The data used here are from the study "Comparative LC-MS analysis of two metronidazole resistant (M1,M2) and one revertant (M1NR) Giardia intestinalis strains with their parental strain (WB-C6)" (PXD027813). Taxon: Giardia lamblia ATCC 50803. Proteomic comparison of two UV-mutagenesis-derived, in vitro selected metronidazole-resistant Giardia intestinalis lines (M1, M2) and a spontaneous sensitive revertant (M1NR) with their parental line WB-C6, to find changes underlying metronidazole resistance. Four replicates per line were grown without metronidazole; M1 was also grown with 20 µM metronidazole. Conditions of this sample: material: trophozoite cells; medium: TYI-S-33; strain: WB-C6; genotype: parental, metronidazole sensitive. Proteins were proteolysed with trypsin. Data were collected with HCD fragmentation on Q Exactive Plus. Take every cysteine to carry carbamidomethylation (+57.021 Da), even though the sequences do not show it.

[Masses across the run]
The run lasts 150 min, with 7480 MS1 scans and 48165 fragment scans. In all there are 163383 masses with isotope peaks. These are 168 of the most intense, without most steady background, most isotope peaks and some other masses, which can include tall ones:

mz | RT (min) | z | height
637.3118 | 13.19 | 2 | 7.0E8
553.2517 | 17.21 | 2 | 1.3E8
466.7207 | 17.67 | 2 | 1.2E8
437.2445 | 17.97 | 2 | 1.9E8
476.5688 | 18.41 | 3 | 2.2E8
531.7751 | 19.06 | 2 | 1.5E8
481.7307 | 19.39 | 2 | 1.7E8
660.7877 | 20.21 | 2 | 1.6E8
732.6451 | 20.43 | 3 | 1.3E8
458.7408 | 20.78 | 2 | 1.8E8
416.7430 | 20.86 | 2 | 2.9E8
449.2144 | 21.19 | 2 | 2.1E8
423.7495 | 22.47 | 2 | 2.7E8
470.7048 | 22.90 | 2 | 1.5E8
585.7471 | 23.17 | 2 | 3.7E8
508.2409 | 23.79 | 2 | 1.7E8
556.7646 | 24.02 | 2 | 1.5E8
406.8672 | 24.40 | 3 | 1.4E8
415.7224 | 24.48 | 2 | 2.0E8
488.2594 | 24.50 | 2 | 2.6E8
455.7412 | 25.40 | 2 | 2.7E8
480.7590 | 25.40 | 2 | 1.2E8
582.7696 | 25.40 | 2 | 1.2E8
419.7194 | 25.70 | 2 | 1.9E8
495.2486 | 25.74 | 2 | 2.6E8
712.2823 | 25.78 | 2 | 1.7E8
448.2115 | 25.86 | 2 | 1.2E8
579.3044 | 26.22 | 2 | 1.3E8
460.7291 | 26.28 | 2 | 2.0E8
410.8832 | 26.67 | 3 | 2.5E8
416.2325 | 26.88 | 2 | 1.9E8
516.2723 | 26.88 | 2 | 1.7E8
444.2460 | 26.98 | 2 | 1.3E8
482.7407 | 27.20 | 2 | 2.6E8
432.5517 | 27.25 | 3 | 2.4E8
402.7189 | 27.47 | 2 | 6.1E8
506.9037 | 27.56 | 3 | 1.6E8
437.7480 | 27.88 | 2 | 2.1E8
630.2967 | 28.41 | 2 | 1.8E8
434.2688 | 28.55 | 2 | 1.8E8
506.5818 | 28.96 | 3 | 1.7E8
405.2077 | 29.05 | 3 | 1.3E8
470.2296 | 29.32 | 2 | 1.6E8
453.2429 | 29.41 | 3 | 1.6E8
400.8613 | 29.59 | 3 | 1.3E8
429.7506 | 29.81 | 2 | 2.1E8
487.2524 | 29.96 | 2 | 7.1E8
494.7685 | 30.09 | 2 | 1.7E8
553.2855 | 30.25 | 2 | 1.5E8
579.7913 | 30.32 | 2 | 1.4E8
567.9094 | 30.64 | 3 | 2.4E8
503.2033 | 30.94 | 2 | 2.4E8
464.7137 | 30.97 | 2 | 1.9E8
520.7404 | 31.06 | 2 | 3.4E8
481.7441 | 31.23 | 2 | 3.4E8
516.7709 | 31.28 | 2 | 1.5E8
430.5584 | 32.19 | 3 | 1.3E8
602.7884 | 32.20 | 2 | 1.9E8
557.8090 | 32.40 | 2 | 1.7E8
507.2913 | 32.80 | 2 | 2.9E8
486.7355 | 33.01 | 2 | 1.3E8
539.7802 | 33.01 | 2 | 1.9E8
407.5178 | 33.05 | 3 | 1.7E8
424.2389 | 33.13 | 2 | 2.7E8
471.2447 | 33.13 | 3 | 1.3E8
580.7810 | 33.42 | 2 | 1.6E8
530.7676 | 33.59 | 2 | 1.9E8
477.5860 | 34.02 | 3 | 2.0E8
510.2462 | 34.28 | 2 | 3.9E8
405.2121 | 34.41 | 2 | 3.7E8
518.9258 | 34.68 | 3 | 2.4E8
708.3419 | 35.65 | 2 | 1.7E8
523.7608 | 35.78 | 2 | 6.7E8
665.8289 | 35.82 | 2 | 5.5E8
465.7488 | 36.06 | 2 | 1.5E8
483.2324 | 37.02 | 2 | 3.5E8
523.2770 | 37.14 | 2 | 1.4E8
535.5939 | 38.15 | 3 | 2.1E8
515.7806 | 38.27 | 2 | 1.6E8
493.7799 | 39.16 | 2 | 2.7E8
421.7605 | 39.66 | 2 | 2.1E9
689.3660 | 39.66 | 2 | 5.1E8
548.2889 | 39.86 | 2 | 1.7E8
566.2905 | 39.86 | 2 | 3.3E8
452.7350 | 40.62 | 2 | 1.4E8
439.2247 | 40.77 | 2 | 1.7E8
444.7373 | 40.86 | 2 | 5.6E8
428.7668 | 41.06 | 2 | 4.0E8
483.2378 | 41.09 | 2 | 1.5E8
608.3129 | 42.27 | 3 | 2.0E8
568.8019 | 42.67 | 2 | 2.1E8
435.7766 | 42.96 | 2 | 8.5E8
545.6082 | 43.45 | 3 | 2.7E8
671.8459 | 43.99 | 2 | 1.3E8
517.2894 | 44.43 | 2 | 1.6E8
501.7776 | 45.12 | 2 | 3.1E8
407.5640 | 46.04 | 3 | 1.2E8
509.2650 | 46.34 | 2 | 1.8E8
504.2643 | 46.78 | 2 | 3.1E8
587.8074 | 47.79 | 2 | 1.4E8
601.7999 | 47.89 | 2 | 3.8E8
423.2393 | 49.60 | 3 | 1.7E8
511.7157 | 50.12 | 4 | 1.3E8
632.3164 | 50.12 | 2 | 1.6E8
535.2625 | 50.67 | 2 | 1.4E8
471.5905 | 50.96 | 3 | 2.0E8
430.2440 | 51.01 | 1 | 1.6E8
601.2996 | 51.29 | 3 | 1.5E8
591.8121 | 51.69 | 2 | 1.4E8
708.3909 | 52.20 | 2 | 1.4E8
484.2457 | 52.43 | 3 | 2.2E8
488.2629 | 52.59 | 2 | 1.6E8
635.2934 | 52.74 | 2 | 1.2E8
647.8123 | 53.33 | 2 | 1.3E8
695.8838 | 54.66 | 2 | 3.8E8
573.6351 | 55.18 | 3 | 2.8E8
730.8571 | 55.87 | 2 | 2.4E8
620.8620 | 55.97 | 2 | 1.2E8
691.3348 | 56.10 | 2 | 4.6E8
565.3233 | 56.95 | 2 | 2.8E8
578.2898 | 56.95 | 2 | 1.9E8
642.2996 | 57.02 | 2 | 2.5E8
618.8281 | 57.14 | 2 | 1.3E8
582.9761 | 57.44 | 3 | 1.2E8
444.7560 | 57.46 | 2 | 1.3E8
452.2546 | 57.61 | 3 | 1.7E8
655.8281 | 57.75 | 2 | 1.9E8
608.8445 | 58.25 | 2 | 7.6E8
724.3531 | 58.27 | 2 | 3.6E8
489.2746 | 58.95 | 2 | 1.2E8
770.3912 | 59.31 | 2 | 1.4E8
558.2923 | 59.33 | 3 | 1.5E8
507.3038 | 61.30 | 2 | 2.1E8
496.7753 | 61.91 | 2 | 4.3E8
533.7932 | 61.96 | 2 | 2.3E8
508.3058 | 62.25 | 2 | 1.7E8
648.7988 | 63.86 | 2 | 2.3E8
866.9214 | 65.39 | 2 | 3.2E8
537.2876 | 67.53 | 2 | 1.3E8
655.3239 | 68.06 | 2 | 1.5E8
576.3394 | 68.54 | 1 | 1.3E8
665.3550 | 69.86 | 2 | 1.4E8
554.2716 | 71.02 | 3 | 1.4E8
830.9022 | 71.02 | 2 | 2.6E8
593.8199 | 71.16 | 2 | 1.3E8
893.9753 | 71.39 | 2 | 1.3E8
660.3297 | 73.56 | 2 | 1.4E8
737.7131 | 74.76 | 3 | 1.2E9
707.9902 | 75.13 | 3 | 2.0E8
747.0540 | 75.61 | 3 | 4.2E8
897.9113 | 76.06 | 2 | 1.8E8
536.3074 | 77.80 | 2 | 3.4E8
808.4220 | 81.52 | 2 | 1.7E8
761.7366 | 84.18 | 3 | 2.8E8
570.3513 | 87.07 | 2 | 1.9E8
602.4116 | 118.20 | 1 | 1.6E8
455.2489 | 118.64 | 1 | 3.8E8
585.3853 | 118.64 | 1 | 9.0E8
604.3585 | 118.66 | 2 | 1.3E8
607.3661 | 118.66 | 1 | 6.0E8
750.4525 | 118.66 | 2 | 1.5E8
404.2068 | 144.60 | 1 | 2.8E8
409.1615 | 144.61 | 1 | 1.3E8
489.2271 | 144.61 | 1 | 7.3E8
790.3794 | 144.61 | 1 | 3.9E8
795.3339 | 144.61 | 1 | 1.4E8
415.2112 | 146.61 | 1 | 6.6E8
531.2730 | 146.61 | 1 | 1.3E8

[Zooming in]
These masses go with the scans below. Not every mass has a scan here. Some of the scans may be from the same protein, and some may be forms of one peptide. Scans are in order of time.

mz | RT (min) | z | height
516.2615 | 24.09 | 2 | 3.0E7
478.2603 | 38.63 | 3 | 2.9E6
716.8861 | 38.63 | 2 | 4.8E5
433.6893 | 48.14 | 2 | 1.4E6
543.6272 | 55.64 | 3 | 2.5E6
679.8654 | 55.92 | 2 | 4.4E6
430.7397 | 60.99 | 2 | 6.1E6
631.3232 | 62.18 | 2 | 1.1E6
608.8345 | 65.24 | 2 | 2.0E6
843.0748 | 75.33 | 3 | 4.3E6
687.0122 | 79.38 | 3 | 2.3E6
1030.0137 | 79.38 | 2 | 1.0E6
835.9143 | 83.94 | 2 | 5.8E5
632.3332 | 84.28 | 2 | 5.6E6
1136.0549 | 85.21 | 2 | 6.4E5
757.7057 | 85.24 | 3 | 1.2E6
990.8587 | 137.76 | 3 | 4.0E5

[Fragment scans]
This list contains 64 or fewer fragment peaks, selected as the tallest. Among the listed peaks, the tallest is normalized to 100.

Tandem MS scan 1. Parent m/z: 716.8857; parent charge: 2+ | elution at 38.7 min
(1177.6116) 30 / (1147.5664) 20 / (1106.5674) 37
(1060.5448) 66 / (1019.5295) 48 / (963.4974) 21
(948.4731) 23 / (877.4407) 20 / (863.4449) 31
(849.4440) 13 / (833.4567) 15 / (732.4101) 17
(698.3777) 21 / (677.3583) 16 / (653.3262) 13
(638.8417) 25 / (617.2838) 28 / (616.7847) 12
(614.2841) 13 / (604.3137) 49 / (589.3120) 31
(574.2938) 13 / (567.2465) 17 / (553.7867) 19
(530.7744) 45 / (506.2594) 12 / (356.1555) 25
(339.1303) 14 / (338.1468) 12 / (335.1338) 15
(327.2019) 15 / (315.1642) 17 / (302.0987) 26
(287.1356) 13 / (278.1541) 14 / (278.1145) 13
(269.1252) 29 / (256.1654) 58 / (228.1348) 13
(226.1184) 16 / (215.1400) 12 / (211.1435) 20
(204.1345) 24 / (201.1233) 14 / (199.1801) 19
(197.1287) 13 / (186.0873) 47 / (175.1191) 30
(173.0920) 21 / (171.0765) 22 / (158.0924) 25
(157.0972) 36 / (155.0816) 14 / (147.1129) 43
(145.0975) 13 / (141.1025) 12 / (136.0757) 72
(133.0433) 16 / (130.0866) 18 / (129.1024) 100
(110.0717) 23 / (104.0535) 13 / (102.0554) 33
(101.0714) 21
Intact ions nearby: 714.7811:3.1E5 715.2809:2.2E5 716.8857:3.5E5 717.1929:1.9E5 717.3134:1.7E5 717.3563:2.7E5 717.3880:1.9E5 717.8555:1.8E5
Putative peptide: GVVASGVMKPSAAMK [0.99]
Assignments:
(1177.6116) 30 [y12] / (1147.5664) 20 [?] / (1106.5674) 37 [y11]
(1060.5448) 66 [?] / (1019.5295) 48 [y10] / (963.4974) 21 [?]
(948.4731) 23 [?] / (877.4407) 20 [?] / (863.4449) 31 [y8]
(849.4440) 13 [?] / (833.4567) 15 [?] / (732.4101) 17 [y7]
(698.3777) 21 [?] / (677.3583) 16 [?] / (653.3262) 13 [?]
(638.8417) 25 [y13^2+] / (617.2838) 28 [?] / (616.7847) 12 [?]
(614.2841) 13 [?] / (604.3137) 49 [y6] / (589.3120) 31 [y12^2+]
(574.2938) 13 [?] / (567.2465) 17 [?] / (553.7867) 19 [y11^2+]
(530.7744) 45 [?] / (506.2594) 12 [?] / (356.1555) 25 [?]
(339.1303) 14 [?] / (338.1468) 12 [?] / (335.1338) 15 [?]
(327.2019) 15 [b4] / (315.1642) 17 [internal VASG] / (302.0987) 26 [?]
(287.1356) 13 [?] / (278.1541) 14 [y2] / (278.1145) 13 [?]
(269.1252) 29 [?] / (256.1654) 58 [b3] / (228.1348) 13 [?]
(226.1184) 16 [?] / (215.1400) 12 [?] / (211.1435) 20 [?]
(204.1345) 24 [?] / (201.1233) 14 [?] / (199.1801) 19 [?]
(197.1287) 13 [?] / (186.0873) 47 [?] / (175.1191) 30 [?]
(173.0920) 21 [?] / (171.0765) 22 [?] / (158.0924) 25 [?]
(157.0972) 36 [b2] / (155.0816) 14 [?] / (147.1129) 43 [y1]
(145.0975) 13 [?] / (141.1025) 12 [?] / (136.0757) 72 [?]
(133.0433) 16 [?] / (130.0866) 18 [y1-NH3] / (129.1024) 100 [a2]
(110.0717) 23 [?] / (104.0535) 13 [imm. M] / (102.0554) 33 [?]
(101.0714) 21 [?]
Likely also present: NATSPGGPVFSNASK, charge 2, m/z 717.35; its peaks: 186.09 (b2) | 287.14 (b3) | 506.26 (y5) | 653.33 (y6) | 849.44 (y8) | 1060.54 (y11)

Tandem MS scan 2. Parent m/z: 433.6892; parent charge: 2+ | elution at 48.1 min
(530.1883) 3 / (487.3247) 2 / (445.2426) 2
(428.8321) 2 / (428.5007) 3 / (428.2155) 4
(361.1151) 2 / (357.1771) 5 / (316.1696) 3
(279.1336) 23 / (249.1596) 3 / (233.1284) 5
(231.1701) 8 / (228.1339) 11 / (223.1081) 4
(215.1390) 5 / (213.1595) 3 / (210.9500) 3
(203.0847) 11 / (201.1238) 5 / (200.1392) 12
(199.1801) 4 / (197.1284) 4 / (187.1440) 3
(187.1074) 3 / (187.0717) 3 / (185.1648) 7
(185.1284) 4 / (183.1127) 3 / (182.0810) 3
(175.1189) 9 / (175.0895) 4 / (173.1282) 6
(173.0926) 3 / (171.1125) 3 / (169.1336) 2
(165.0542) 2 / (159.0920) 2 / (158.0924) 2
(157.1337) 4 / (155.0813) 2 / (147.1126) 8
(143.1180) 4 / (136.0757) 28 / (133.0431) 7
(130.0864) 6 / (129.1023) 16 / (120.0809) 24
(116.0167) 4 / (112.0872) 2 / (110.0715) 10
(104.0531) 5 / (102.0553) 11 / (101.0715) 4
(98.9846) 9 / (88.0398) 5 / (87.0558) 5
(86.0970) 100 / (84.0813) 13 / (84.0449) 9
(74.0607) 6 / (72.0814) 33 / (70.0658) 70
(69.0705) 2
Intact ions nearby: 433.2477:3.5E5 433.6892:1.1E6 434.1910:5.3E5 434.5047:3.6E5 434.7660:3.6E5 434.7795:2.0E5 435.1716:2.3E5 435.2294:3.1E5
Putative peptide: NLEACPY [0.25]
Assignments:
(530.1883) 3 [?] / (487.3247) 2 [?] / (445.2426) 2 [?]
(428.8321) 2 [?] / (428.5007) 3 [?] / (428.2155) 4 [b4]
(361.1151) 2 [internal EAC] / (357.1771) 5 [b3] / (316.1696) 3 [?]
(279.1336) 23 [y2] / (249.1596) 3 [?] / (233.1284) 5 [?]
(231.1701) 8 [?] / (228.1339) 11 [b2] / (223.1081) 4 [?]
(215.1390) 5 [?] / (213.1595) 3 [?] / (210.9500) 3 [?]
(203.0847) 11 [?] / (201.1238) 5 [?] / (200.1392) 12 [a2]
(199.1801) 4 [?] / (197.1284) 4 [?] / (187.1440) 3 [?]
(187.1074) 3 [?] / (187.0717) 3 [?] / (185.1648) 7 [?]
(185.1284) 4 [?] / (183.1127) 3 [?] / (182.0810) 3 [y1]
(175.1189) 9 [?] / (175.0895) 4 [?] / (173.1282) 6 [?]
(173.0926) 3 [?] / (171.1125) 3 [?] / (169.1336) 2 [?]
(165.0542) 2 [?] / (159.0920) 2 [?] / (158.0924) 2 [?]
(157.1337) 4 [?] / (155.0813) 2 [?] / (147.1126) 8 [?]
(143.1180) 4 [?] / (136.0757) 28 [imm. Y] / (133.0431) 7 [imm. C(cam)]
(130.0864) 6 [?] / (129.1023) 16 [?] / (120.0809) 24 [?]
(116.0167) 4 [?] / (112.0872) 2 [?] / (110.0715) 10 [?]
(104.0531) 5 [?] / (102.0553) 11 [imm. E] / (101.0715) 4 [?]
(98.9846) 9 [?] / (88.0398) 5 [?] / (87.0558) 5 [a1]
(86.0970) 100 [imm. L/I] / (84.0813) 13 [?] / (84.0449) 9 [imm. E-H2O]
(74.0607) 6 [?] / (72.0814) 33 [?] / (70.0658) 70 [imm. P]
(69.0705) 2 [?]

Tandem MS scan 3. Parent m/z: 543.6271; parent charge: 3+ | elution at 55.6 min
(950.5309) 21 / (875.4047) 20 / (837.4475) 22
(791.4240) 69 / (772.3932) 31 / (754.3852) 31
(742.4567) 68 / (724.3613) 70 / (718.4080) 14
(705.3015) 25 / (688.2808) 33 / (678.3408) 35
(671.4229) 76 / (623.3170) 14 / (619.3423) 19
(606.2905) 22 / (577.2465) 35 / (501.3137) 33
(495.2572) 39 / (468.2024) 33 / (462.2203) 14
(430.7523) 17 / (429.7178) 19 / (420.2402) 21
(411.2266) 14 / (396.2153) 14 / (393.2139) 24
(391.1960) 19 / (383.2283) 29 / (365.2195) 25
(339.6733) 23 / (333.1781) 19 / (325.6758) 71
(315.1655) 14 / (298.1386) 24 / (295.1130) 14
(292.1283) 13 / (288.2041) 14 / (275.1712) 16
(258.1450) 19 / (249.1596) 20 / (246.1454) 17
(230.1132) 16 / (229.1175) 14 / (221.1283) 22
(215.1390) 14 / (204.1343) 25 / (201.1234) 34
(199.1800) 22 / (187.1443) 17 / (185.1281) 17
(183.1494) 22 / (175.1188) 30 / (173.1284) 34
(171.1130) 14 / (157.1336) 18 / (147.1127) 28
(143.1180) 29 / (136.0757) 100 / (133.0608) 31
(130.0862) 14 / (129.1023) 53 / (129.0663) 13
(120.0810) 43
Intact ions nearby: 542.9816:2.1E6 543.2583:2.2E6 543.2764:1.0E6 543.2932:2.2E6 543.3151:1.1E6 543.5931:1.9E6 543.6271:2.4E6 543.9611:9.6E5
Putative peptide: CGIHPILITQGYQK isolated at M+1 [0.99]
Assignments:
(950.5309) 21 [y8] / (875.4047) 20 [?] / (837.4475) 22 [y7]
(791.4240) 69 [b7] / (772.3932) 31 [?] / (754.3852) 31 [?]
(742.4567) 68 [?] / (724.3613) 70 [y6] / (718.4080) 14 [?]
(705.3015) 25 [?] / (688.2808) 33 [?] / (678.3408) 35 [b6]
(671.4229) 76 [?] / (623.3170) 14 [y5] / (619.3423) 19 [?]
(606.2905) 22 [y5-NH3] / (577.2465) 35 [?] / (501.3137) 33 [?]
(495.2572) 39 [y4] / (468.2024) 33 [b4] / (462.2203) 14 [?]
(430.7523) 17 [?] / (429.7178) 19 [?] / (420.2402) 21 [?]
(411.2266) 14 [?] / (396.2153) 14 [b7^2+] / (393.2139) 24 [?]
(391.1960) 19 [?] / (383.2283) 29 [?] / (365.2195) 25 [?]
(339.6733) 23 [b6^2+] / (333.1781) 19 [?] / (325.6758) 71 [?]
(315.1655) 14 [?] / (298.1386) 24 [?] / (295.1130) 14 [?]
(292.1283) 13 [?] / (288.2041) 14 [?] / (275.1712) 16 [y2]
(258.1450) 19 [y2-NH3] / (249.1596) 20 [?] / (246.1454) 17 [?]
(230.1132) 16 [?] / (229.1175) 14 [?] / (221.1283) 22 [?]
(215.1390) 14 [?] / (204.1343) 25 [?] / (201.1234) 34 [?]
(199.1800) 22 [?] / (187.1443) 17 [?] / (185.1281) 17 [?]
(183.1494) 22 [?] / (175.1188) 30 [?] / (173.1284) 34 [?]
(171.1130) 14 [?] / (157.1336) 18 [?] / (147.1127) 28 [y1]
(143.1180) 29 [?] / (136.0757) 100 [imm. Y] / (133.0608) 31 [?]
(130.0862) 14 [y1-NH3] / (129.1023) 53 [y1-H2O] / (129.0663) 13 [?]
(120.0810) 43 [?]

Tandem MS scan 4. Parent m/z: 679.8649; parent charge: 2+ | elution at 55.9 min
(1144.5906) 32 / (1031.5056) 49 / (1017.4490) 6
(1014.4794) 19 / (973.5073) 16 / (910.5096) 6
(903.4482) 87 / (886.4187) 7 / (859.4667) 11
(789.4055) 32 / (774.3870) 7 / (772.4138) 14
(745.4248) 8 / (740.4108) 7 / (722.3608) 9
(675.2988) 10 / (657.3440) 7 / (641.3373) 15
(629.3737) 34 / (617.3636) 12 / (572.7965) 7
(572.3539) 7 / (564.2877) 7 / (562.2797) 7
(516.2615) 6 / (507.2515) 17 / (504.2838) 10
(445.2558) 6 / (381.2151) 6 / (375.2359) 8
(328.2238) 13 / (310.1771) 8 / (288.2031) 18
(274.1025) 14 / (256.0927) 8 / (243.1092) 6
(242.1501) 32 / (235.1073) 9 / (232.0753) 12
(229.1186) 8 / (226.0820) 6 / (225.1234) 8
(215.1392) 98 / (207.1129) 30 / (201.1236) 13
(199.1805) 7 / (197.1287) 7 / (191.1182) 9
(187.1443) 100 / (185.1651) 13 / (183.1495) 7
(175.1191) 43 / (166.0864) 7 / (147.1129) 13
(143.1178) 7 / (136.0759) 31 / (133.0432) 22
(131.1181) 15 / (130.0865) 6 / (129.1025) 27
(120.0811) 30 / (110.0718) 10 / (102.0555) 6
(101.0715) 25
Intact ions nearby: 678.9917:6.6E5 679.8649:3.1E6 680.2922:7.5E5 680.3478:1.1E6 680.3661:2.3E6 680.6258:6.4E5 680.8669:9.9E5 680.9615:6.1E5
Putative peptide: TLLQNCGGNIIR [0.99]
Assignments:
(1144.5906) 32 [y10] / (1031.5056) 49 [y9] / (1017.4490) 6 [?]
(1014.4794) 19 [y9-NH3] / (973.5073) 16 [?] / (910.5096) 6 [?]
(903.4482) 87 [y8] / (886.4187) 7 [y8-NH3] / (859.4667) 11 [?]
(789.4055) 32 [y7] / (774.3870) 7 [?] / (772.4138) 14 [?]
(745.4248) 8 [?] / (740.4108) 7 [?] / (722.3608) 9 [?]
(675.2988) 10 [?] / (657.3440) 7 [?] / (641.3373) 15 [?]
(629.3737) 34 [y6] / (617.3636) 12 [?] / (572.7965) 7 [y10^2+]
(572.3539) 7 [y5] / (564.2877) 7 [y10-NH3^2+] / (562.2797) 7 [?]
(516.2615) 6 [y9^2+] / (507.2515) 17 [?] / (504.2838) 10 [?]
(445.2558) 6 [?] / (381.2151) 6 [?] / (375.2359) 8 [?]
(328.2238) 13 [b3] / (310.1771) 8 [?] / (288.2031) 18 [y2]
(274.1025) 14 [?] / (256.0927) 8 [?] / (243.1092) 6 [internal QN]
(242.1501) 32 [internal LQ] / (235.1073) 9 [?] / (232.0753) 12 [?]
(229.1186) 8 [?] / (226.0820) 6 [?] / (225.1234) 8 [?]
(215.1392) 98 [b2] / (207.1129) 30 [?] / (201.1236) 13 [?]
(199.1805) 7 [?] / (197.1287) 7 [b2-H2O] / (191.1182) 9 [?]
(187.1443) 100 [a2] / (185.1651) 13 [?] / (183.1495) 7 [?]
(175.1191) 43 [y1] / (166.0864) 7 [?] / (147.1129) 13 [?]
(143.1178) 7 [?] / (136.0759) 31 [?] / (133.0432) 22 [imm. C(cam)]
(131.1181) 15 [?] / (130.0865) 6 [?] / (129.1025) 27 [?]
(120.0811) 30 [?] / (110.0718) 10 [?] / (102.0555) 6 [?]
(101.0715) 25 [imm. Q]

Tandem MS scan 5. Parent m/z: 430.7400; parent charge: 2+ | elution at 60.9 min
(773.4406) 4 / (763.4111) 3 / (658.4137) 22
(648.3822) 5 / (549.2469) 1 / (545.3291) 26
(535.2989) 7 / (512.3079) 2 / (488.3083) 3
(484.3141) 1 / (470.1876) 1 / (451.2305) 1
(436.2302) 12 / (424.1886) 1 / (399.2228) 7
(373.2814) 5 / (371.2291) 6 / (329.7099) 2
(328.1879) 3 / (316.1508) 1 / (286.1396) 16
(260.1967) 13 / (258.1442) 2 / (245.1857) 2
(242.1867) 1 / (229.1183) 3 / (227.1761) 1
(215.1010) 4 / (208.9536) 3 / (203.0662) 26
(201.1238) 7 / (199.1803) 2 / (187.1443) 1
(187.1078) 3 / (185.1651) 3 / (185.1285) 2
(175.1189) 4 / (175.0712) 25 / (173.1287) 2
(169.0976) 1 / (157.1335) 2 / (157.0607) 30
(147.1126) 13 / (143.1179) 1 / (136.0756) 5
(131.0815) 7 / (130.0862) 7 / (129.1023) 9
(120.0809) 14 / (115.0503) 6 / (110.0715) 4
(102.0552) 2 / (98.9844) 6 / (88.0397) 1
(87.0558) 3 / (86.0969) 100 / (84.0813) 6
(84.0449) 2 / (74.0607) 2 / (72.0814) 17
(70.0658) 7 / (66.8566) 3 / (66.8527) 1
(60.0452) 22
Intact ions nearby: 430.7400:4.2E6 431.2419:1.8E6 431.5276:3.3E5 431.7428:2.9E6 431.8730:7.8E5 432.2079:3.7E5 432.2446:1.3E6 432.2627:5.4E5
Putative peptide: SDLGDILK [0.99]
Assignments:
(773.4406) 4 [y7] / (763.4111) 3 [?] / (658.4137) 22 [y6]
(648.3822) 5 [?] / (549.2469) 1 [?] / (545.3291) 26 [y5]
(535.2989) 7 [?] / (512.3079) 2 [?] / (488.3083) 3 [y4]
(484.3141) 1 [?] / (470.1876) 1 [b5-H2O] / (451.2305) 1 [?]
(436.2302) 12 [?] / (424.1886) 1 [?] / (399.2228) 7 [internal LGDI]
(373.2814) 5 [y3] / (371.2291) 6 [?] / (329.7099) 2 [y6^2+]
(328.1879) 3 [?] / (316.1508) 1 [b3] / (286.1396) 16 [internal DLG]
(260.1967) 13 [y2] / (258.1442) 2 [?] / (245.1857) 2 [?]
(242.1867) 1 [y2-H2O] / (229.1183) 3 [internal DL] / (227.1761) 1 [internal IL]
(215.1010) 4 [?] / (208.9536) 3 [?] / (203.0662) 26 [b2]
(201.1238) 7 [internal DL-CO] / (199.1803) 2 [internal IL-CO] / (187.1443) 1 [?]
(187.1078) 3 [?] / (185.1651) 3 [?] / (185.1285) 2 [?]
(175.1189) 4 [?] / (175.0712) 25 [a2] / (173.1287) 2 [?]
(169.0976) 1 [?] / (157.1335) 2 [?] / (157.0607) 30 [?]
(147.1126) 13 [y1] / (143.1179) 1 [?] / (136.0756) 5 [?]
(131.0815) 7 [?] / (130.0862) 7 [y1-NH3] / (129.1023) 9 [y1-H2O]
(120.0809) 14 [?] / (115.0503) 6 [?] / (110.0715) 4 [?]
(102.0552) 2 [?] / (98.9844) 6 [?] / (88.0397) 1 [imm. D]
(87.0558) 3 [?] / (86.0969) 100 [imm. L/I] / (84.0813) 6 [imm. K-NH3]
(84.0449) 2 [?] / (74.0607) 2 [?] / (72.0814) 17 [?]
(70.0658) 7 [?] / (66.8566) 3 [?] / (66.8527) 1 [?]
(60.0452) 22 [a1]

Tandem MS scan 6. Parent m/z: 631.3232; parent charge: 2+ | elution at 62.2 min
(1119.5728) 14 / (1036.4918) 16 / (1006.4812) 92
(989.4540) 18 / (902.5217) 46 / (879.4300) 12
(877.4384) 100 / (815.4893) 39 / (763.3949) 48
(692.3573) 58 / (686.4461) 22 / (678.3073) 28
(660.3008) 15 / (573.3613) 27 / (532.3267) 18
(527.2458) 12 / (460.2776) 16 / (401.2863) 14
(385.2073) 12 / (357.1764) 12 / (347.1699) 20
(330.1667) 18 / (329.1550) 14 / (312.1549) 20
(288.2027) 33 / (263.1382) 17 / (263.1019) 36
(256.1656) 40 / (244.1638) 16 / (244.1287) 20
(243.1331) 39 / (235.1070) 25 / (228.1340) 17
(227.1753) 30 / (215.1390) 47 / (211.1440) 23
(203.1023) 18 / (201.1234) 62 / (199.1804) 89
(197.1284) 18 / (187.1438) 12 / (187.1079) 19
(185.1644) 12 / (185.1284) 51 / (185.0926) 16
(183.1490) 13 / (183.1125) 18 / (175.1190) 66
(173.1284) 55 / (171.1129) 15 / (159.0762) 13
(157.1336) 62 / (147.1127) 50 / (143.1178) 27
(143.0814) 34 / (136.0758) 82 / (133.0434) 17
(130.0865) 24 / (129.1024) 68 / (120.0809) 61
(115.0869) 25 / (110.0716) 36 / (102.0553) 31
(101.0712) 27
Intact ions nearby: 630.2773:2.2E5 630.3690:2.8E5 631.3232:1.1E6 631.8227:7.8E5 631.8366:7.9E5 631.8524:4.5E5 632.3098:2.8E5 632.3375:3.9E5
Putative peptide: AAIENACMILR [0.99]
Assignments:
(1119.5728) 14 [y9] / (1036.4918) 16 [?] / (1006.4812) 92 [y8]
(989.4540) 18 [y8-NH3] / (902.5217) 46 [?] / (879.4300) 12 [?]
(877.4384) 100 [y7] / (815.4893) 39 [?] / (763.3949) 48 [y6]
(692.3573) 58 [y5] / (686.4461) 22 [?] / (678.3073) 28 [?]
(660.3008) 15 [?] / (573.3613) 27 [?] / (532.3267) 18 [y4]
(527.2458) 12 [?] / (460.2776) 16 [?] / (401.2863) 14 [y3]
(385.2073) 12 [b4] / (357.1764) 12 [internal IEN] / (347.1699) 20 [?]
(330.1667) 18 [?] / (329.1550) 14 [?] / (312.1549) 20 [?]
(288.2027) 33 [y2] / (263.1382) 17 [?] / (263.1019) 36 [?]
(256.1656) 40 [b3] / (244.1638) 16 [?] / (244.1287) 20 [?]
(243.1331) 39 [?] / (235.1070) 25 [?] / (228.1340) 17 [?]
(227.1753) 30 [?] / (215.1390) 47 [?] / (211.1440) 23 [?]
(203.1023) 18 [?] / (201.1234) 62 [?] / (199.1804) 89 [?]
(197.1284) 18 [?] / (187.1438) 12 [?] / (187.1079) 19 [?]
(185.1644) 12 [?] / (185.1284) 51 [?] / (185.0926) 16 [?]
(183.1490) 13 [?] / (183.1125) 18 [?] / (175.1190) 66 [y1]
(173.1284) 55 [?] / (171.1129) 15 [?] / (159.0762) 13 [?]
(157.1336) 62 [?] / (147.1127) 50 [?] / (143.1178) 27 [?]
(143.0814) 34 [b2] / (136.0758) 82 [?] / (133.0434) 17 [imm. C(cam)]
(130.0865) 24 [?] / (129.1024) 68 [?] / (120.0809) 61 [?]
(115.0869) 25 [a2] / (110.0716) 36 [?] / (102.0553) 31 [imm. E]
(101.0712) 27 [?]

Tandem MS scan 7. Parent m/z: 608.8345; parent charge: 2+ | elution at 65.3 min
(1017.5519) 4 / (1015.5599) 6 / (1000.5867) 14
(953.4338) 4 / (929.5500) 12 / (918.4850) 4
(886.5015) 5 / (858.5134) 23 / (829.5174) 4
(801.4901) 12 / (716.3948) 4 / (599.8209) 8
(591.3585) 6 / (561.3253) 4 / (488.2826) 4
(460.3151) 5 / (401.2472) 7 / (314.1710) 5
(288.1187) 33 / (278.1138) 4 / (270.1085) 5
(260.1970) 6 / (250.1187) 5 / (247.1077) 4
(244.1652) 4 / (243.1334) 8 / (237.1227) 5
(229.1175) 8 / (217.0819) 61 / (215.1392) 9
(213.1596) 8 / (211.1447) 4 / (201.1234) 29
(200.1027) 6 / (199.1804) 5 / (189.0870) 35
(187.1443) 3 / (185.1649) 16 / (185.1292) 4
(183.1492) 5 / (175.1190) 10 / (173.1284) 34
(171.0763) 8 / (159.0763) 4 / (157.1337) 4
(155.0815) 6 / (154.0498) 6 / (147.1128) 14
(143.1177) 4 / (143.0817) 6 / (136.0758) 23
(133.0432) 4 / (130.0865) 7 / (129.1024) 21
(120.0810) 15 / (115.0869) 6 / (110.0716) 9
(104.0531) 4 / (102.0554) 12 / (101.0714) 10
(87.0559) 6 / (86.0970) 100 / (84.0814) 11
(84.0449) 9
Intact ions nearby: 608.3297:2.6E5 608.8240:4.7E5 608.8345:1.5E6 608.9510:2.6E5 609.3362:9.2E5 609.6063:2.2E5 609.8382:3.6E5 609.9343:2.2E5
Putative peptide: SEAAGPIMTVLK [0.99]
Assignments:
(1017.5519) 4 [?] / (1015.5599) 6 [?] / (1000.5867) 14 [y10]
(953.4338) 4 [?] / (929.5500) 12 [y9] / (918.4850) 4 [?]
(886.5015) 5 [?] / (858.5134) 23 [y8] / (829.5174) 4 [?]
(801.4901) 12 [y7] / (716.3948) 4 [?] / (599.8209) 8 [?]
(591.3585) 6 [y5] / (561.3253) 4 [?] / (488.2826) 4 [?]
(460.3151) 5 [y4] / (401.2472) 7 [y7^2+] / (314.1710) 5 [?]
(288.1187) 33 [b3] / (278.1138) 4 [?] / (270.1085) 5 [b3-H2O]
(260.1970) 6 [y2] / (250.1187) 5 [?] / (247.1077) 4 [?]
(244.1652) 4 [?] / (243.1334) 8 [?] / (237.1227) 5 [?]
(229.1175) 8 [?] / (217.0819) 61 [b2] / (215.1392) 9 [?]
(213.1596) 8 [internal VL] / (211.1447) 4 [internal PI] / (201.1234) 29 [internal TV]
(200.1027) 6 [internal AAG] / (199.1804) 5 [?] / (189.0870) 35 [a2]
(187.1443) 3 [?] / (185.1649) 16 [internal VL-CO] / (185.1292) 4 [?]
(183.1492) 5 [internal PI-CO] / (175.1190) 10 [?] / (173.1284) 34 [internal TV-CO]
(171.0763) 8 [?] / (159.0763) 4 [?] / (157.1337) 4 [?]
(155.0815) 6 [internal GP] / (154.0498) 6 [?] / (147.1128) 14 [y1]
(143.1177) 4 [?] / (143.0817) 6 [internal AA] / (136.0758) 23 [?]
(133.0432) 4 [?] / (130.0865) 7 [y1-NH3] / (129.1024) 21 [y1-H2O]
(120.0810) 15 [?] / (115.0869) 6 [internal AA-CO] / (110.0716) 9 [?]
(104.0531) 4 [imm. M] / (102.0554) 12 [imm. E] / (101.0714) 10 [?]
(87.0559) 6 [?] / (86.0970) 100 [imm. L/I] / (84.0814) 11 [imm. K-NH3]
(84.0449) 9 [imm. E-H2O]

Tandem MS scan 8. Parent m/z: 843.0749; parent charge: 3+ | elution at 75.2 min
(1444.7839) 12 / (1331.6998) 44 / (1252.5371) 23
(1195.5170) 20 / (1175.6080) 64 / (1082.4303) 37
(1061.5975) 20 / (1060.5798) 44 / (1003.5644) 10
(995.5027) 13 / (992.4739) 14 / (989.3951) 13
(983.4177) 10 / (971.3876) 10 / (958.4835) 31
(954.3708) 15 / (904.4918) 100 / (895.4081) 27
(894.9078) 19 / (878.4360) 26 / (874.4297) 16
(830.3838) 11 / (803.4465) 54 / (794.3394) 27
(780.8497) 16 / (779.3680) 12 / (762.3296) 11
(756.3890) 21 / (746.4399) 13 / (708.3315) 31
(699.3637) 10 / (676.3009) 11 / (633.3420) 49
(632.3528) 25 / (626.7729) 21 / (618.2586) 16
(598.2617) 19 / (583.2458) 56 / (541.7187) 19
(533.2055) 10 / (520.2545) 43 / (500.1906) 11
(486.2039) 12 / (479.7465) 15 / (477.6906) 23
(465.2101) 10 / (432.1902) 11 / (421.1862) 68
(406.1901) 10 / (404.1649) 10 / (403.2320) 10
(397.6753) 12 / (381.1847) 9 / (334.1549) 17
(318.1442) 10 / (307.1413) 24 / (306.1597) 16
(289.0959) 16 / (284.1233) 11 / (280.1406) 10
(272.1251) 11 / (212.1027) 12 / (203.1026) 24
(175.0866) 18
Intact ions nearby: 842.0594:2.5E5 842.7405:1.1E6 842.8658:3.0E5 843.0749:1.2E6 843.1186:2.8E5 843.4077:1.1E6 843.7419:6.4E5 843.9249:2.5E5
Putative peptide: AAHTSDPNCQLGVDGVTGLLVNCK isolated at M+1 [0.99]
Assignments:
(1444.7839) 12 [y14] / (1331.6998) 44 [y13] / (1252.5371) 23 [b12]
(1195.5170) 20 [b11] / (1175.6080) 64 [y11] / (1082.4303) 37 [b10]
(1061.5975) 20 [?] / (1060.5798) 44 [y10] / (1003.5644) 10 [y9]
(995.5027) 13 [?] / (992.4739) 14 [?] / (989.3951) 13 [?]
(983.4177) 10 [?] / (971.3876) 10 [?] / (958.4835) 31 [?]
(954.3708) 15 [b9] / (904.4918) 100 [y8] / (895.4081) 27 [?]
(894.9078) 19 [?] / (878.4360) 26 [?] / (874.4297) 16 [?]
(830.3838) 11 [?] / (803.4465) 54 [y7] / (794.3394) 27 [b8]
(780.8497) 16 [?] / (779.3680) 12 [?] / (762.3296) 11 [b15^2+]
(756.3890) 21 [?] / (746.4399) 13 [?] / (708.3315) 31 [?]
(699.3637) 10 [?] / (676.3009) 11 [b13^2+] / (633.3420) 49 [y5]
(632.3528) 25 [?] / (626.7729) 21 [b12^2+] / (618.2586) 16 [b12-NH3^2+]
(598.2617) 19 [b11^2+] / (583.2458) 56 [b6] / (541.7187) 19 [b10^2+]
(533.2055) 10 [b10-NH3^2+] / (520.2545) 43 [y4] / (500.1906) 11 [internal PNCQ]
(486.2039) 12 [?] / (479.7465) 15 [?] / (477.6906) 23 [b9^2+]
(465.2101) 10 [?] / (432.1902) 11 [?] / (421.1862) 68 [y3]
(406.1901) 10 [?] / (404.1649) 10 [?] / (403.2320) 10 [?]
(397.6753) 12 [b8^2+] / (381.1847) 9 [b4] / (334.1549) 17 [?]
(318.1442) 10 [?] / (307.1413) 24 [y2] / (306.1597) 16 [?]
(289.0959) 16 [internal CQ] / (284.1233) 11 [?] / (280.1406) 10 [b3]
(272.1251) 11 [internal GVD] / (212.1027) 12 [internal PN] / (203.1026) 24 [?]
(175.0866) 18 [?]

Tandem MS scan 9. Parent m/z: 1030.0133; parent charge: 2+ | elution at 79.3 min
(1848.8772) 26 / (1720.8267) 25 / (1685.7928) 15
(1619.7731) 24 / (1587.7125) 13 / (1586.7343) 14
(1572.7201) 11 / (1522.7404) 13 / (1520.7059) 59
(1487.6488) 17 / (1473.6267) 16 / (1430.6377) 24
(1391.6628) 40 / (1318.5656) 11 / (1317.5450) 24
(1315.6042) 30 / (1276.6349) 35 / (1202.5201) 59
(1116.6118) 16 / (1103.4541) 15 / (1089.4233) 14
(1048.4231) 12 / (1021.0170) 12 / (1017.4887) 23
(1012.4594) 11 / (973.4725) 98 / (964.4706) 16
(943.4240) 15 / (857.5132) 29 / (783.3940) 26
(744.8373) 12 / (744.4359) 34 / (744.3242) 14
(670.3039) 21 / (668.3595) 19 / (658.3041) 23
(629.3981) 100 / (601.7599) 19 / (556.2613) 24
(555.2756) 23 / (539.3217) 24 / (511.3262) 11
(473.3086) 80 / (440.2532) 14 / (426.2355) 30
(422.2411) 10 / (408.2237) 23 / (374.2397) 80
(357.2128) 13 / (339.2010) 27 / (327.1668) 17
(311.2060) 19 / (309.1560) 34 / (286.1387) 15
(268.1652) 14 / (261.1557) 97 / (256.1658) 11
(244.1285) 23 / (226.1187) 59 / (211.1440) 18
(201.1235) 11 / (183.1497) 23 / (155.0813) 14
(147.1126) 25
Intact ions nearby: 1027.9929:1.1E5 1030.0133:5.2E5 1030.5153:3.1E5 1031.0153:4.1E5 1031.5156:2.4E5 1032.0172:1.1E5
Putative peptide: IPGATVEDCCVIDGVVLNK [0.99]
Assignments:
(1848.8772) 26 [y17] / (1720.8267) 25 [y15] / (1685.7928) 15 [b16]
(1619.7731) 24 [y14] / (1587.7125) 13 [?] / (1586.7343) 14 [b15]
(1572.7201) 11 [?] / (1522.7404) 13 [?] / (1520.7059) 59 [y13]
(1487.6488) 17 [b14] / (1473.6267) 16 [?] / (1430.6377) 24 [b13]
(1391.6628) 40 [y12] / (1318.5656) 11 [?] / (1317.5450) 24 [?]
(1315.6042) 30 [b12] / (1276.6349) 35 [y11] / (1202.5201) 59 [b11]
(1116.6118) 16 [y10] / (1103.4541) 15 [b10] / (1089.4233) 14 [?]
(1048.4231) 12 [?] / (1021.0170) 12 [p-H2O^2+] / (1017.4887) 23 [?]
(1012.4594) 11 [?] / (973.4725) 98 [y18^2+] / (964.4706) 16 [y18-H2O^2+]
(943.4240) 15 [b9] / (857.5132) 29 [y8] / (783.3940) 26 [b8]
(744.8373) 12 [?] / (744.4359) 34 [y7] / (744.3242) 14 [?]
(670.3039) 21 [?] / (668.3595) 19 [b7] / (658.3041) 23 [?]
(629.3981) 100 [y6] / (601.7599) 19 [?] / (556.2613) 24 [?]
(555.2756) 23 [internal PGATVE] / (539.3217) 24 [b6] / (511.3262) 11 [a6]
(473.3086) 80 [y4] / (440.2532) 14 [b5] / (426.2355) 30 [internal PGATV]
(422.2411) 10 [b5-H2O] / (408.2237) 23 [?] / (374.2397) 80 [y3]
(357.2128) 13 [y3-NH3] / (339.2010) 27 [b4] / (327.1668) 17 [internal PGAT]
(311.2060) 19 [a4] / (309.1560) 34 [?] / (286.1387) 15 [internal IDG]
(268.1652) 14 [b3] / (261.1557) 97 [y2] / (256.1658) 11 [internal GVV]
(244.1285) 23 [y2-NH3] / (226.1187) 59 [internal PGA] / (211.1440) 18 [b2]
(201.1235) 11 [internal TV] / (183.1497) 23 [a2] / (155.0813) 14 [internal PG]
(147.1126) 25 [y1]

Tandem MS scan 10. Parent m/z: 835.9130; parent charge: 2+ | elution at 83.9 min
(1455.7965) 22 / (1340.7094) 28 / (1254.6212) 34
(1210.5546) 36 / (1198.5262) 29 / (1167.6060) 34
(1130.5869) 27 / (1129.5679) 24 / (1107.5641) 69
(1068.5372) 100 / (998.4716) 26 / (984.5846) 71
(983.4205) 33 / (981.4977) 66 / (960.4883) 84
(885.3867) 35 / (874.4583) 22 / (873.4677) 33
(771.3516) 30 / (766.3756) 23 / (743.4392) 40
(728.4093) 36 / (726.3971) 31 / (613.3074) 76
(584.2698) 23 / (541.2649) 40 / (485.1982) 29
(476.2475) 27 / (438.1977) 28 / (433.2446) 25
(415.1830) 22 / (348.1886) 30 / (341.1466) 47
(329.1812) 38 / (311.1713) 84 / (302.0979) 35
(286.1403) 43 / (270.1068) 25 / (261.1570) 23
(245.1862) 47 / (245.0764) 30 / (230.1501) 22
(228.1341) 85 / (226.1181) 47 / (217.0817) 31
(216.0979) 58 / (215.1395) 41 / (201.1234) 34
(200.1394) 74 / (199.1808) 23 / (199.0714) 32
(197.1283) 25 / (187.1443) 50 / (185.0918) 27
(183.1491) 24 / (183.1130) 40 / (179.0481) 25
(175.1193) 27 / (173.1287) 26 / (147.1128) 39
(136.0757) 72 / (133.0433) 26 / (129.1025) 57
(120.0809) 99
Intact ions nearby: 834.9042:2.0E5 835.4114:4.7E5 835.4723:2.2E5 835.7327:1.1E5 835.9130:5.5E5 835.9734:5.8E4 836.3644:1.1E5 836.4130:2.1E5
Putative peptide: IGDEFFSFIHQSGGK isolated at M+2 [0.90]
Assignments:
(1455.7965) 22 [?] / (1340.7094) 28 [?] / (1254.6212) 34 [y11]
(1210.5546) 36 [?] / (1198.5262) 29 [?] / (1167.6060) 34 [?]
(1130.5869) 27 [?] / (1129.5679) 24 [?] / (1107.5641) 69 [y10]
(1068.5372) 100 [?] / (998.4716) 26 [?] / (984.5846) 71 [?]
(983.4205) 33 [?] / (981.4977) 66 [?] / (960.4883) 84 [y9]
(885.3867) 35 [?] / (874.4583) 22 [?] / (873.4677) 33 [y8]
(771.3516) 30 [?] / (766.3756) 23 [?] / (743.4392) 40 [?]
(728.4093) 36 [?] / (726.3971) 31 [y7] / (613.3074) 76 [y6]
(584.2698) 23 [?] / (541.2649) 40 [?] / (485.1982) 29 [?]
(476.2475) 27 [y5] / (438.1977) 28 [?] / (433.2446) 25 [?]
(415.1830) 22 [b4] / (348.1886) 30 [y4] / (341.1466) 47 [?]
(329.1812) 38 [?] / (311.1713) 84 [?] / (302.0979) 35 [internal GDE]
(286.1403) 43 [b3] / (270.1068) 25 [?] / (261.1570) 23 [y3]
(245.1862) 47 [?] / (245.0764) 30 [?] / (230.1501) 22 [?]
(228.1341) 85 [?] / (226.1181) 47 [?] / (217.0817) 31 [?]
(216.0979) 58 [?] / (215.1395) 41 [?] / (201.1234) 34 [?]
(200.1394) 74 [?] / (199.1808) 23 [?] / (199.0714) 32 [?]
(197.1283) 25 [?] / (187.1443) 50 [?] / (185.0918) 27 [?]
(183.1491) 24 [?] / (183.1130) 40 [?] / (179.0481) 25 [?]
(175.1193) 27 [?] / (173.1287) 26 [?] / (147.1128) 39 [y1]
(136.0757) 72 [?] / (133.0433) 26 [?] / (129.1025) 57 [y1-H2O]
(120.0809) 99 [imm. F]

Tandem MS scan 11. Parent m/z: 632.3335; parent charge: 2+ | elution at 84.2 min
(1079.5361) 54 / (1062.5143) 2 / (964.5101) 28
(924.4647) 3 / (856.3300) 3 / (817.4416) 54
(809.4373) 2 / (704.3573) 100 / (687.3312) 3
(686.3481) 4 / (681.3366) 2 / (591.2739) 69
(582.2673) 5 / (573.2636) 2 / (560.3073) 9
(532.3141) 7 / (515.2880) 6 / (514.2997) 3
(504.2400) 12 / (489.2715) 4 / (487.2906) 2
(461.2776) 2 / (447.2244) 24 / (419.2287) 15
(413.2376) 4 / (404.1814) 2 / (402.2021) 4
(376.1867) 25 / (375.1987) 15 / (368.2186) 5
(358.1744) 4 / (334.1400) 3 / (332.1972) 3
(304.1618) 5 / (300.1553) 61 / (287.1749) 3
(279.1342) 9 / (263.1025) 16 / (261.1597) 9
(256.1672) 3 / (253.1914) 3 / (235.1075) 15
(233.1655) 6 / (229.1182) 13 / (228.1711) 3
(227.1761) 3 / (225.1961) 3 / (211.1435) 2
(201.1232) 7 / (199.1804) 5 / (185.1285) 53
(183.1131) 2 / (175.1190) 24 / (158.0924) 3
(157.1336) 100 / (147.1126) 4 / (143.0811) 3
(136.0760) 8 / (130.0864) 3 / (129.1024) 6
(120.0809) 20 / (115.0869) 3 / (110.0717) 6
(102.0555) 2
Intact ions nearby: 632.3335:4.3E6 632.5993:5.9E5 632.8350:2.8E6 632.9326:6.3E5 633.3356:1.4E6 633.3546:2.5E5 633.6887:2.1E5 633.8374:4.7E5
Putative peptide: ALDFLLSEAER [0.99]
Assignments:
(1079.5361) 54 [y9] / (1062.5143) 2 [y9-NH3] / (964.5101) 28 [y8]
(924.4647) 3 [?] / (856.3300) 3 [?] / (817.4416) 54 [y7]
(809.4373) 2 [?] / (704.3573) 100 [y6] / (687.3312) 3 [y6-NH3]
(686.3481) 4 [y6-H2O] / (681.3366) 2 [?] / (591.2739) 69 [y5]
(582.2673) 5 [?] / (573.2636) 2 [y5-H2O] / (560.3073) 9 [b5]
(532.3141) 7 [a5] / (515.2880) 6 [?] / (514.2997) 3 [?]
(504.2400) 12 [y4] / (489.2715) 4 [internal LDFL] / (487.2906) 2 [?]
(461.2776) 2 [internal FLLS] / (447.2244) 24 [b4] / (419.2287) 15 [a4]
(413.2376) 4 [?] / (404.1814) 2 [?] / (402.2021) 4 [?]
(376.1867) 25 [internal LDF] / (375.1987) 15 [y3] / (368.2186) 5 [?]
(358.1744) 4 [y3-NH3] / (334.1400) 3 [?] / (332.1972) 3 [?]
(304.1618) 5 [y2] / (300.1553) 61 [b3] / (287.1749) 3 [?]
(279.1342) 9 [?] / (263.1025) 16 [internal DF] / (261.1597) 9 [internal FL]
(256.1672) 3 [?] / (253.1914) 3 [?] / (235.1075) 15 [internal DF-CO]
(233.1655) 6 [internal FL-CO] / (229.1182) 13 [internal LD] / (228.1711) 3 [?]
(227.1761) 3 [internal LL] / (225.1961) 3 [?] / (211.1435) 2 [?]
(201.1232) 7 [internal LS] / (199.1804) 5 [internal LL-CO] / (185.1285) 53 [b2]
(183.1131) 2 [internal LS-H2O] / (175.1190) 24 [y1] / (158.0924) 3 [y1-NH3]
(157.1336) 100 [a2] / (147.1126) 4 [?] / (143.0811) 3 [?]
(136.0760) 8 [?] / (130.0864) 3 [?] / (129.1024) 6 [?]
(120.0809) 20 [imm. F] / (115.0869) 3 [?] / (110.0717) 6 [?]
(102.0555) 2 [imm. E]

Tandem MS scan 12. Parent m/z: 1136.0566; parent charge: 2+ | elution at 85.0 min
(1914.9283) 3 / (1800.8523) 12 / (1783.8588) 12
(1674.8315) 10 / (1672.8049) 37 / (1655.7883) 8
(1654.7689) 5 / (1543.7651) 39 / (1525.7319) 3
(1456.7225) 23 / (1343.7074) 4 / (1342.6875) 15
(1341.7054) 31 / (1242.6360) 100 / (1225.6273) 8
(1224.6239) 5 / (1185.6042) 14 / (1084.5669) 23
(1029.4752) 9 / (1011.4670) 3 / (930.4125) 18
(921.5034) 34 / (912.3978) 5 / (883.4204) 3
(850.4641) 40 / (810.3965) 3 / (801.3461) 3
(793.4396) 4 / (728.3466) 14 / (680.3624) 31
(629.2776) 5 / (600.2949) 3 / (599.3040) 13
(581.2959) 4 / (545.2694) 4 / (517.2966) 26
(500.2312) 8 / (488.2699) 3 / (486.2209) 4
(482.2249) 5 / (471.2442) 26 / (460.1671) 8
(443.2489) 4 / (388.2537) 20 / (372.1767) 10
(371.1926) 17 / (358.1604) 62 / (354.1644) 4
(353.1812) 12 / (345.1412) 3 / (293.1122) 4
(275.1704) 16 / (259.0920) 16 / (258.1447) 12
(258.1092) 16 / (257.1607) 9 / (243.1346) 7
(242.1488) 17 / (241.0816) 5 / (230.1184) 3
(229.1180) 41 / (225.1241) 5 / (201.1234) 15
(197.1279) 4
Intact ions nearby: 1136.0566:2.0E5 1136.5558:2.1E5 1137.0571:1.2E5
Putative peptide: VEELQESDVGTYAGLYELQK [0.99]
Assignments:
(1914.9283) 3 [?] / (1800.8523) 12 [y16] / (1783.8588) 12 [y16-NH3]
(1674.8315) 10 [?] / (1672.8049) 37 [y15] / (1655.7883) 8 [y15-NH3]
(1654.7689) 5 [?] / (1543.7651) 39 [y14] / (1525.7319) 3 [?]
(1456.7225) 23 [y13] / (1343.7074) 4 [?] / (1342.6875) 15 [?]
(1341.7054) 31 [y12] / (1242.6360) 100 [y11] / (1225.6273) 8 [?]
(1224.6239) 5 [y11-H2O] / (1185.6042) 14 [y10] / (1084.5669) 23 [y9]
(1029.4752) 9 [b9] / (1011.4670) 3 [b9-H2O] / (930.4125) 18 [b8]
(921.5034) 34 [y8] / (912.3978) 5 [b8-H2O] / (883.4204) 3 [?]
(850.4641) 40 [y7] / (810.3965) 3 [?] / (801.3461) 3 [?]
(793.4396) 4 [y6] / (728.3466) 14 [b6] / (680.3624) 31 [y5]
(629.2776) 5 [?] / (600.2949) 3 [?] / (599.3040) 13 [b5]
(581.2959) 4 [b5-H2O] / (545.2694) 4 [?] / (517.2966) 26 [y4]
(500.2312) 8 [internal EELQ] / (488.2699) 3 [?] / (486.2209) 4 [?]
(482.2249) 5 [?] / (471.2442) 26 [b4] / (460.1671) 8 [internal QESD]
(443.2489) 4 [a4] / (388.2537) 20 [y3] / (372.1767) 10 [internal EEL]
(371.1926) 17 [internal ELQ] / (358.1604) 62 [b3] / (354.1644) 4 [internal EEL-H2O]
(353.1812) 12 [internal ELQ-H2O] / (345.1412) 3 [internal QES] / (293.1122) 4 [internal YE]
(275.1704) 16 [y2] / (259.0920) 16 [internal EE] / (258.1447) 12 [y2-NH3]
(258.1092) 16 [internal QE] / (257.1607) 9 [y2-H2O] / (243.1346) 7 [internal EL]
(242.1488) 17 [internal LQ] / (241.0816) 5 [internal EE-H2O] / (230.1184) 3 [?]
(229.1180) 41 [b2] / (225.1241) 5 [internal EL-H2O] / (201.1234) 15 [a2]
(197.1279) 4 [?]

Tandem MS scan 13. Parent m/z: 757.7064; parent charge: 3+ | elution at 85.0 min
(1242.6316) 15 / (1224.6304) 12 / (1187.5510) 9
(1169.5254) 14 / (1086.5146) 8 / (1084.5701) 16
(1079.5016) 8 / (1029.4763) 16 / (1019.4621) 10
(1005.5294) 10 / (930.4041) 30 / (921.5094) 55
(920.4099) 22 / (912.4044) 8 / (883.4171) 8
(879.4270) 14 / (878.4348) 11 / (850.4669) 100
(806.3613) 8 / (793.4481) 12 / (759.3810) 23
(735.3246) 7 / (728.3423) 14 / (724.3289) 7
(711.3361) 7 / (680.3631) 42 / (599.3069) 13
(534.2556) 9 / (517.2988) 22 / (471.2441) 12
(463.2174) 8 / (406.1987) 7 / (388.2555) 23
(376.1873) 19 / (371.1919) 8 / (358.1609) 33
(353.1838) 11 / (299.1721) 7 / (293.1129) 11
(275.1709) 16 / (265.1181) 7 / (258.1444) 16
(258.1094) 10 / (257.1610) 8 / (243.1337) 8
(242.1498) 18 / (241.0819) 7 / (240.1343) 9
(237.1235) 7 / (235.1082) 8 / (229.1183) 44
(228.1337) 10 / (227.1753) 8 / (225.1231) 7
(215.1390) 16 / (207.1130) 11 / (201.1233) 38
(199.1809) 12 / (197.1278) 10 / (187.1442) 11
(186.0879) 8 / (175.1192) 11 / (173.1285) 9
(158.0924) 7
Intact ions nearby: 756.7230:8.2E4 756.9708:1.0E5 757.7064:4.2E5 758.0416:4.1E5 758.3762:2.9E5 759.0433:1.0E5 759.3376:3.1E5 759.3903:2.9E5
Same neutral mass as scan 12, in a different charge state and at about the same time. The peaks in common include that scan's y3, y4, y5, y6, y7, y8, y9 and y11.
Putative peptide: VEELQESDVGTYAGLYELQK [0.99]
Assignments:
(1242.6316) 15 [y11] / (1224.6304) 12 [y11-H2O] / (1187.5510) 9 [b11]
(1169.5254) 14 [b11-H2O] / (1086.5146) 8 [?] / (1084.5701) 16 [y9]
(1079.5016) 8 [?] / (1029.4763) 16 [b9] / (1019.4621) 10 [?]
(1005.5294) 10 [?] / (930.4041) 30 [b8] / (921.5094) 55 [y8]
(920.4099) 22 [?] / (912.4044) 8 [b8-H2O] / (883.4171) 8 [?]
(879.4270) 14 [?] / (878.4348) 11 [?] / (850.4669) 100 [y7]
(806.3613) 8 [?] / (793.4481) 12 [y6] / (759.3810) 23 [?]
(735.3246) 7 [?] / (728.3423) 14 [b6] / (724.3289) 7 [?]
(711.3361) 7 [?] / (680.3631) 42 [y5] / (599.3069) 13 [b5]
(534.2556) 9 [internal YELQ] / (517.2988) 22 [y4] / (471.2441) 12 [b4]
(463.2174) 8 [internal GLYE] / (406.1987) 7 [internal LYE] / (388.2555) 23 [y3]
(376.1873) 19 [?] / (371.1919) 8 [internal ELQ] / (358.1609) 33 [b3]
(353.1838) 11 [internal ELQ-H2O] / (299.1721) 7 [?] / (293.1129) 11 [internal YE]
(275.1709) 16 [y2] / (265.1181) 7 [internal TY] / (258.1444) 16 [y2-NH3]
(258.1094) 10 [internal QE] / (257.1610) 8 [y2-H2O] / (243.1337) 8 [internal EL]
(242.1498) 18 [internal LQ] / (241.0819) 7 [?] / (240.1343) 9 [?]
(237.1235) 7 [internal TY-CO] / (235.1082) 8 [internal YA] / (229.1183) 44 [b2]
(228.1337) 10 [?] / (227.1753) 8 [?] / (225.1231) 7 [internal EL-H2O]
(215.1390) 16 [internal EL-CO] / (207.1130) 11 [internal YA-CO] / (201.1233) 38 [a2]
(199.1809) 12 [?] / (197.1278) 10 [?] / (187.1442) 11 [?]
(186.0879) 8 [?] / (175.1192) 11 [?] / (173.1285) 9 [?]
(158.0924) 7 [?]

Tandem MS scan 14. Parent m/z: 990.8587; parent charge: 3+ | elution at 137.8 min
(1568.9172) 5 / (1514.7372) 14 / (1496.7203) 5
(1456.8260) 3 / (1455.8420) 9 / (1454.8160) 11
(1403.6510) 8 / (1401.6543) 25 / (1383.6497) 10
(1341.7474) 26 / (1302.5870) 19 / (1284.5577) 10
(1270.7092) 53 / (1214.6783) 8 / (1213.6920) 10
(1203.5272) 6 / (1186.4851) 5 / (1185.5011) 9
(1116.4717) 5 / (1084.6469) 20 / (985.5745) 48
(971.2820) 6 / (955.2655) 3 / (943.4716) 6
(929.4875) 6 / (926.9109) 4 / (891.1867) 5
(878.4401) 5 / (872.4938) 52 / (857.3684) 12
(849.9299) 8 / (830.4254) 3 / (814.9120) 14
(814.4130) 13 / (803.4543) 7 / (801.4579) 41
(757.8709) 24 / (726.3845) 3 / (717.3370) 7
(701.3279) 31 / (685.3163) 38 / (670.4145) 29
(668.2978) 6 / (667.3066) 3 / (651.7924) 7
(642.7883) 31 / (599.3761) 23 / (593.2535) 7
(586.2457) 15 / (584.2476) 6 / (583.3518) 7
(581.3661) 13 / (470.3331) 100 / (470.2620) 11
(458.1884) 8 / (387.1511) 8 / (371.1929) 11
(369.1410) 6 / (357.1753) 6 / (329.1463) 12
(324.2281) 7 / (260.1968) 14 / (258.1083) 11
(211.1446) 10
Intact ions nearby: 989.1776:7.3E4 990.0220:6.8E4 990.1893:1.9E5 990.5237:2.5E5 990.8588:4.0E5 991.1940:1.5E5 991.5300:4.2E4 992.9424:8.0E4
Putative peptide: AQEEQVGDGTTSVVILAGEVIAMAEPLLK isolated at M+2 [0.99]
Assignments:
(1568.9172) 5 [?] / (1514.7372) 14 [b15] / (1496.7203) 5 [b15-H2O]
(1456.8260) 3 [?] / (1455.8420) 9 [?] / (1454.8160) 11 [y14]
(1403.6510) 8 [?] / (1401.6543) 25 [b14] / (1383.6497) 10 [b14-H2O]
(1341.7474) 26 [y13] / (1302.5870) 19 [b13] / (1284.5577) 10 [b13-H2O]
(1270.7092) 53 [y12] / (1214.6783) 8 [?] / (1213.6920) 10 [y11]
(1203.5272) 6 [b12] / (1186.4851) 5 [b12-NH3] / (1185.5011) 9 [b12-H2O]
(1116.4717) 5 [b11] / (1084.6469) 20 [y10] / (985.5745) 48 [y9]
(971.2820) 6 [?] / (955.2655) 3 [?] / (943.4716) 6 [?]
(929.4875) 6 [?] / (926.9109) 4 [?] / (891.1867) 5 [?]
(878.4401) 5 [?] / (872.4938) 52 [y8] / (857.3684) 12 [b8]
(849.9299) 8 [?] / (830.4254) 3 [?] / (814.9120) 14 [?]
(814.4130) 13 [?] / (803.4543) 7 [?] / (801.4579) 41 [y7]
(757.8709) 24 [?] / (726.3845) 3 [?] / (717.3370) 7 [?]
(701.3279) 31 [?] / (685.3163) 38 [b6] / (670.4145) 29 [y6]
(668.2978) 6 [b6-NH3] / (667.3066) 3 [b6-H2O] / (651.7924) 7 [?]
(642.7883) 31 [?] / (599.3761) 23 [y5] / (593.2535) 7 [?]
(586.2457) 15 [b5] / (584.2476) 6 [?] / (583.3518) 7 [?]
(581.3661) 13 [y5-H2O] / (470.3331) 100 [y4] / (470.2620) 11 [?]
(458.1884) 8 [b4] / (387.1511) 8 [internal QEE] / (371.1929) 11 [internal LAGE]
(369.1410) 6 [internal QEE-H2O] / (357.1753) 6 [internal EQV] / (329.1463) 12 [b3]
(324.2281) 7 [internal PLL] / (260.1968) 14 [y2] / (258.1083) 11 [internal QE]
(211.1446) 10 [internal PL]

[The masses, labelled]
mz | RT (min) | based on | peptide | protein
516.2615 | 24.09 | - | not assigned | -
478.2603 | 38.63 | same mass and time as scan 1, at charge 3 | GVVASGVMKPSAAMK | V-type proton ATPase proteolipid subunit (A8B9L2)
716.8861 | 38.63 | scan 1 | GVVASGVMKPSAAMK | V-type proton ATPase proteolipid subunit (A8B9L2)
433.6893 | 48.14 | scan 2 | NLEACPY (only a guess) | V-type proton ATPase proteolipid subunit (A8B9L2), if the peptide is right
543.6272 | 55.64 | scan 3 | CGIHPILITQGYQK isolated at M+1 | T-complex protein 1 subunit gamma (A8B8R9)
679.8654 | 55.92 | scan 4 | TLLQNCGGNIIR | T-complex protein 1 subunit gamma (A8B8R9)
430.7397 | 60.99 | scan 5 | SDLGDILK | T-complex protein 1 subunit gamma (A8B8R9)
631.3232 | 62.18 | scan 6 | AAIENACMILR | T-complex protein 1 subunit gamma (A8B8R9)
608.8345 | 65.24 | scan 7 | SEAAGPIMTVLK | T-complex protein 1 subunit gamma (A8B8R9)
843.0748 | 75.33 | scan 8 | AAHTSDPNCQLGVDGVTGLLVNCK isolated at M+1 | T-complex protein 1 subunit gamma (A8B8R9)
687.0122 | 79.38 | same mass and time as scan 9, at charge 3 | IPGATVEDCCVIDGVVLNK | T-complex protein 1 subunit gamma (A8B8R9)
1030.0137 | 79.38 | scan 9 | IPGATVEDCCVIDGVVLNK | T-complex protein 1 subunit gamma (A8B8R9)
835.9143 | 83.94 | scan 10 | IGDEFFSFIHQSGGK isolated at M+2 | T-complex protein 1 subunit gamma (A8B8R9)
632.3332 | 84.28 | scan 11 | ALDFLLSEAER | T-complex protein 1 subunit gamma (A8B8R9)
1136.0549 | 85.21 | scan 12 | VEELQESDVGTYAGLYELQK | T-complex protein 1 subunit gamma (A8B8R9)
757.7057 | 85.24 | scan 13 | VEELQESDVGTYAGLYELQK | T-complex protein 1 subunit gamma (A8B8R9)
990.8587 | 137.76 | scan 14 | AQEEQVGDGTTSVVILAGEVIAMAEPLLK isolated at M+2 | T-complex protein 1 subunit gamma (A8B8R9)

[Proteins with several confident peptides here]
- Scans 3, 4, 5, 6, 7, 8, 9, 10, 11, 12, 13 and 14: 11 peptides of T-complex protein 1 subunit gamma (GL50803_0017411, A8B8R9). These scans cover residues 84-137, 154-165, 236-254, 295-302, 368-402, 484-495, 502-525 and 542-552 of its 564 residues.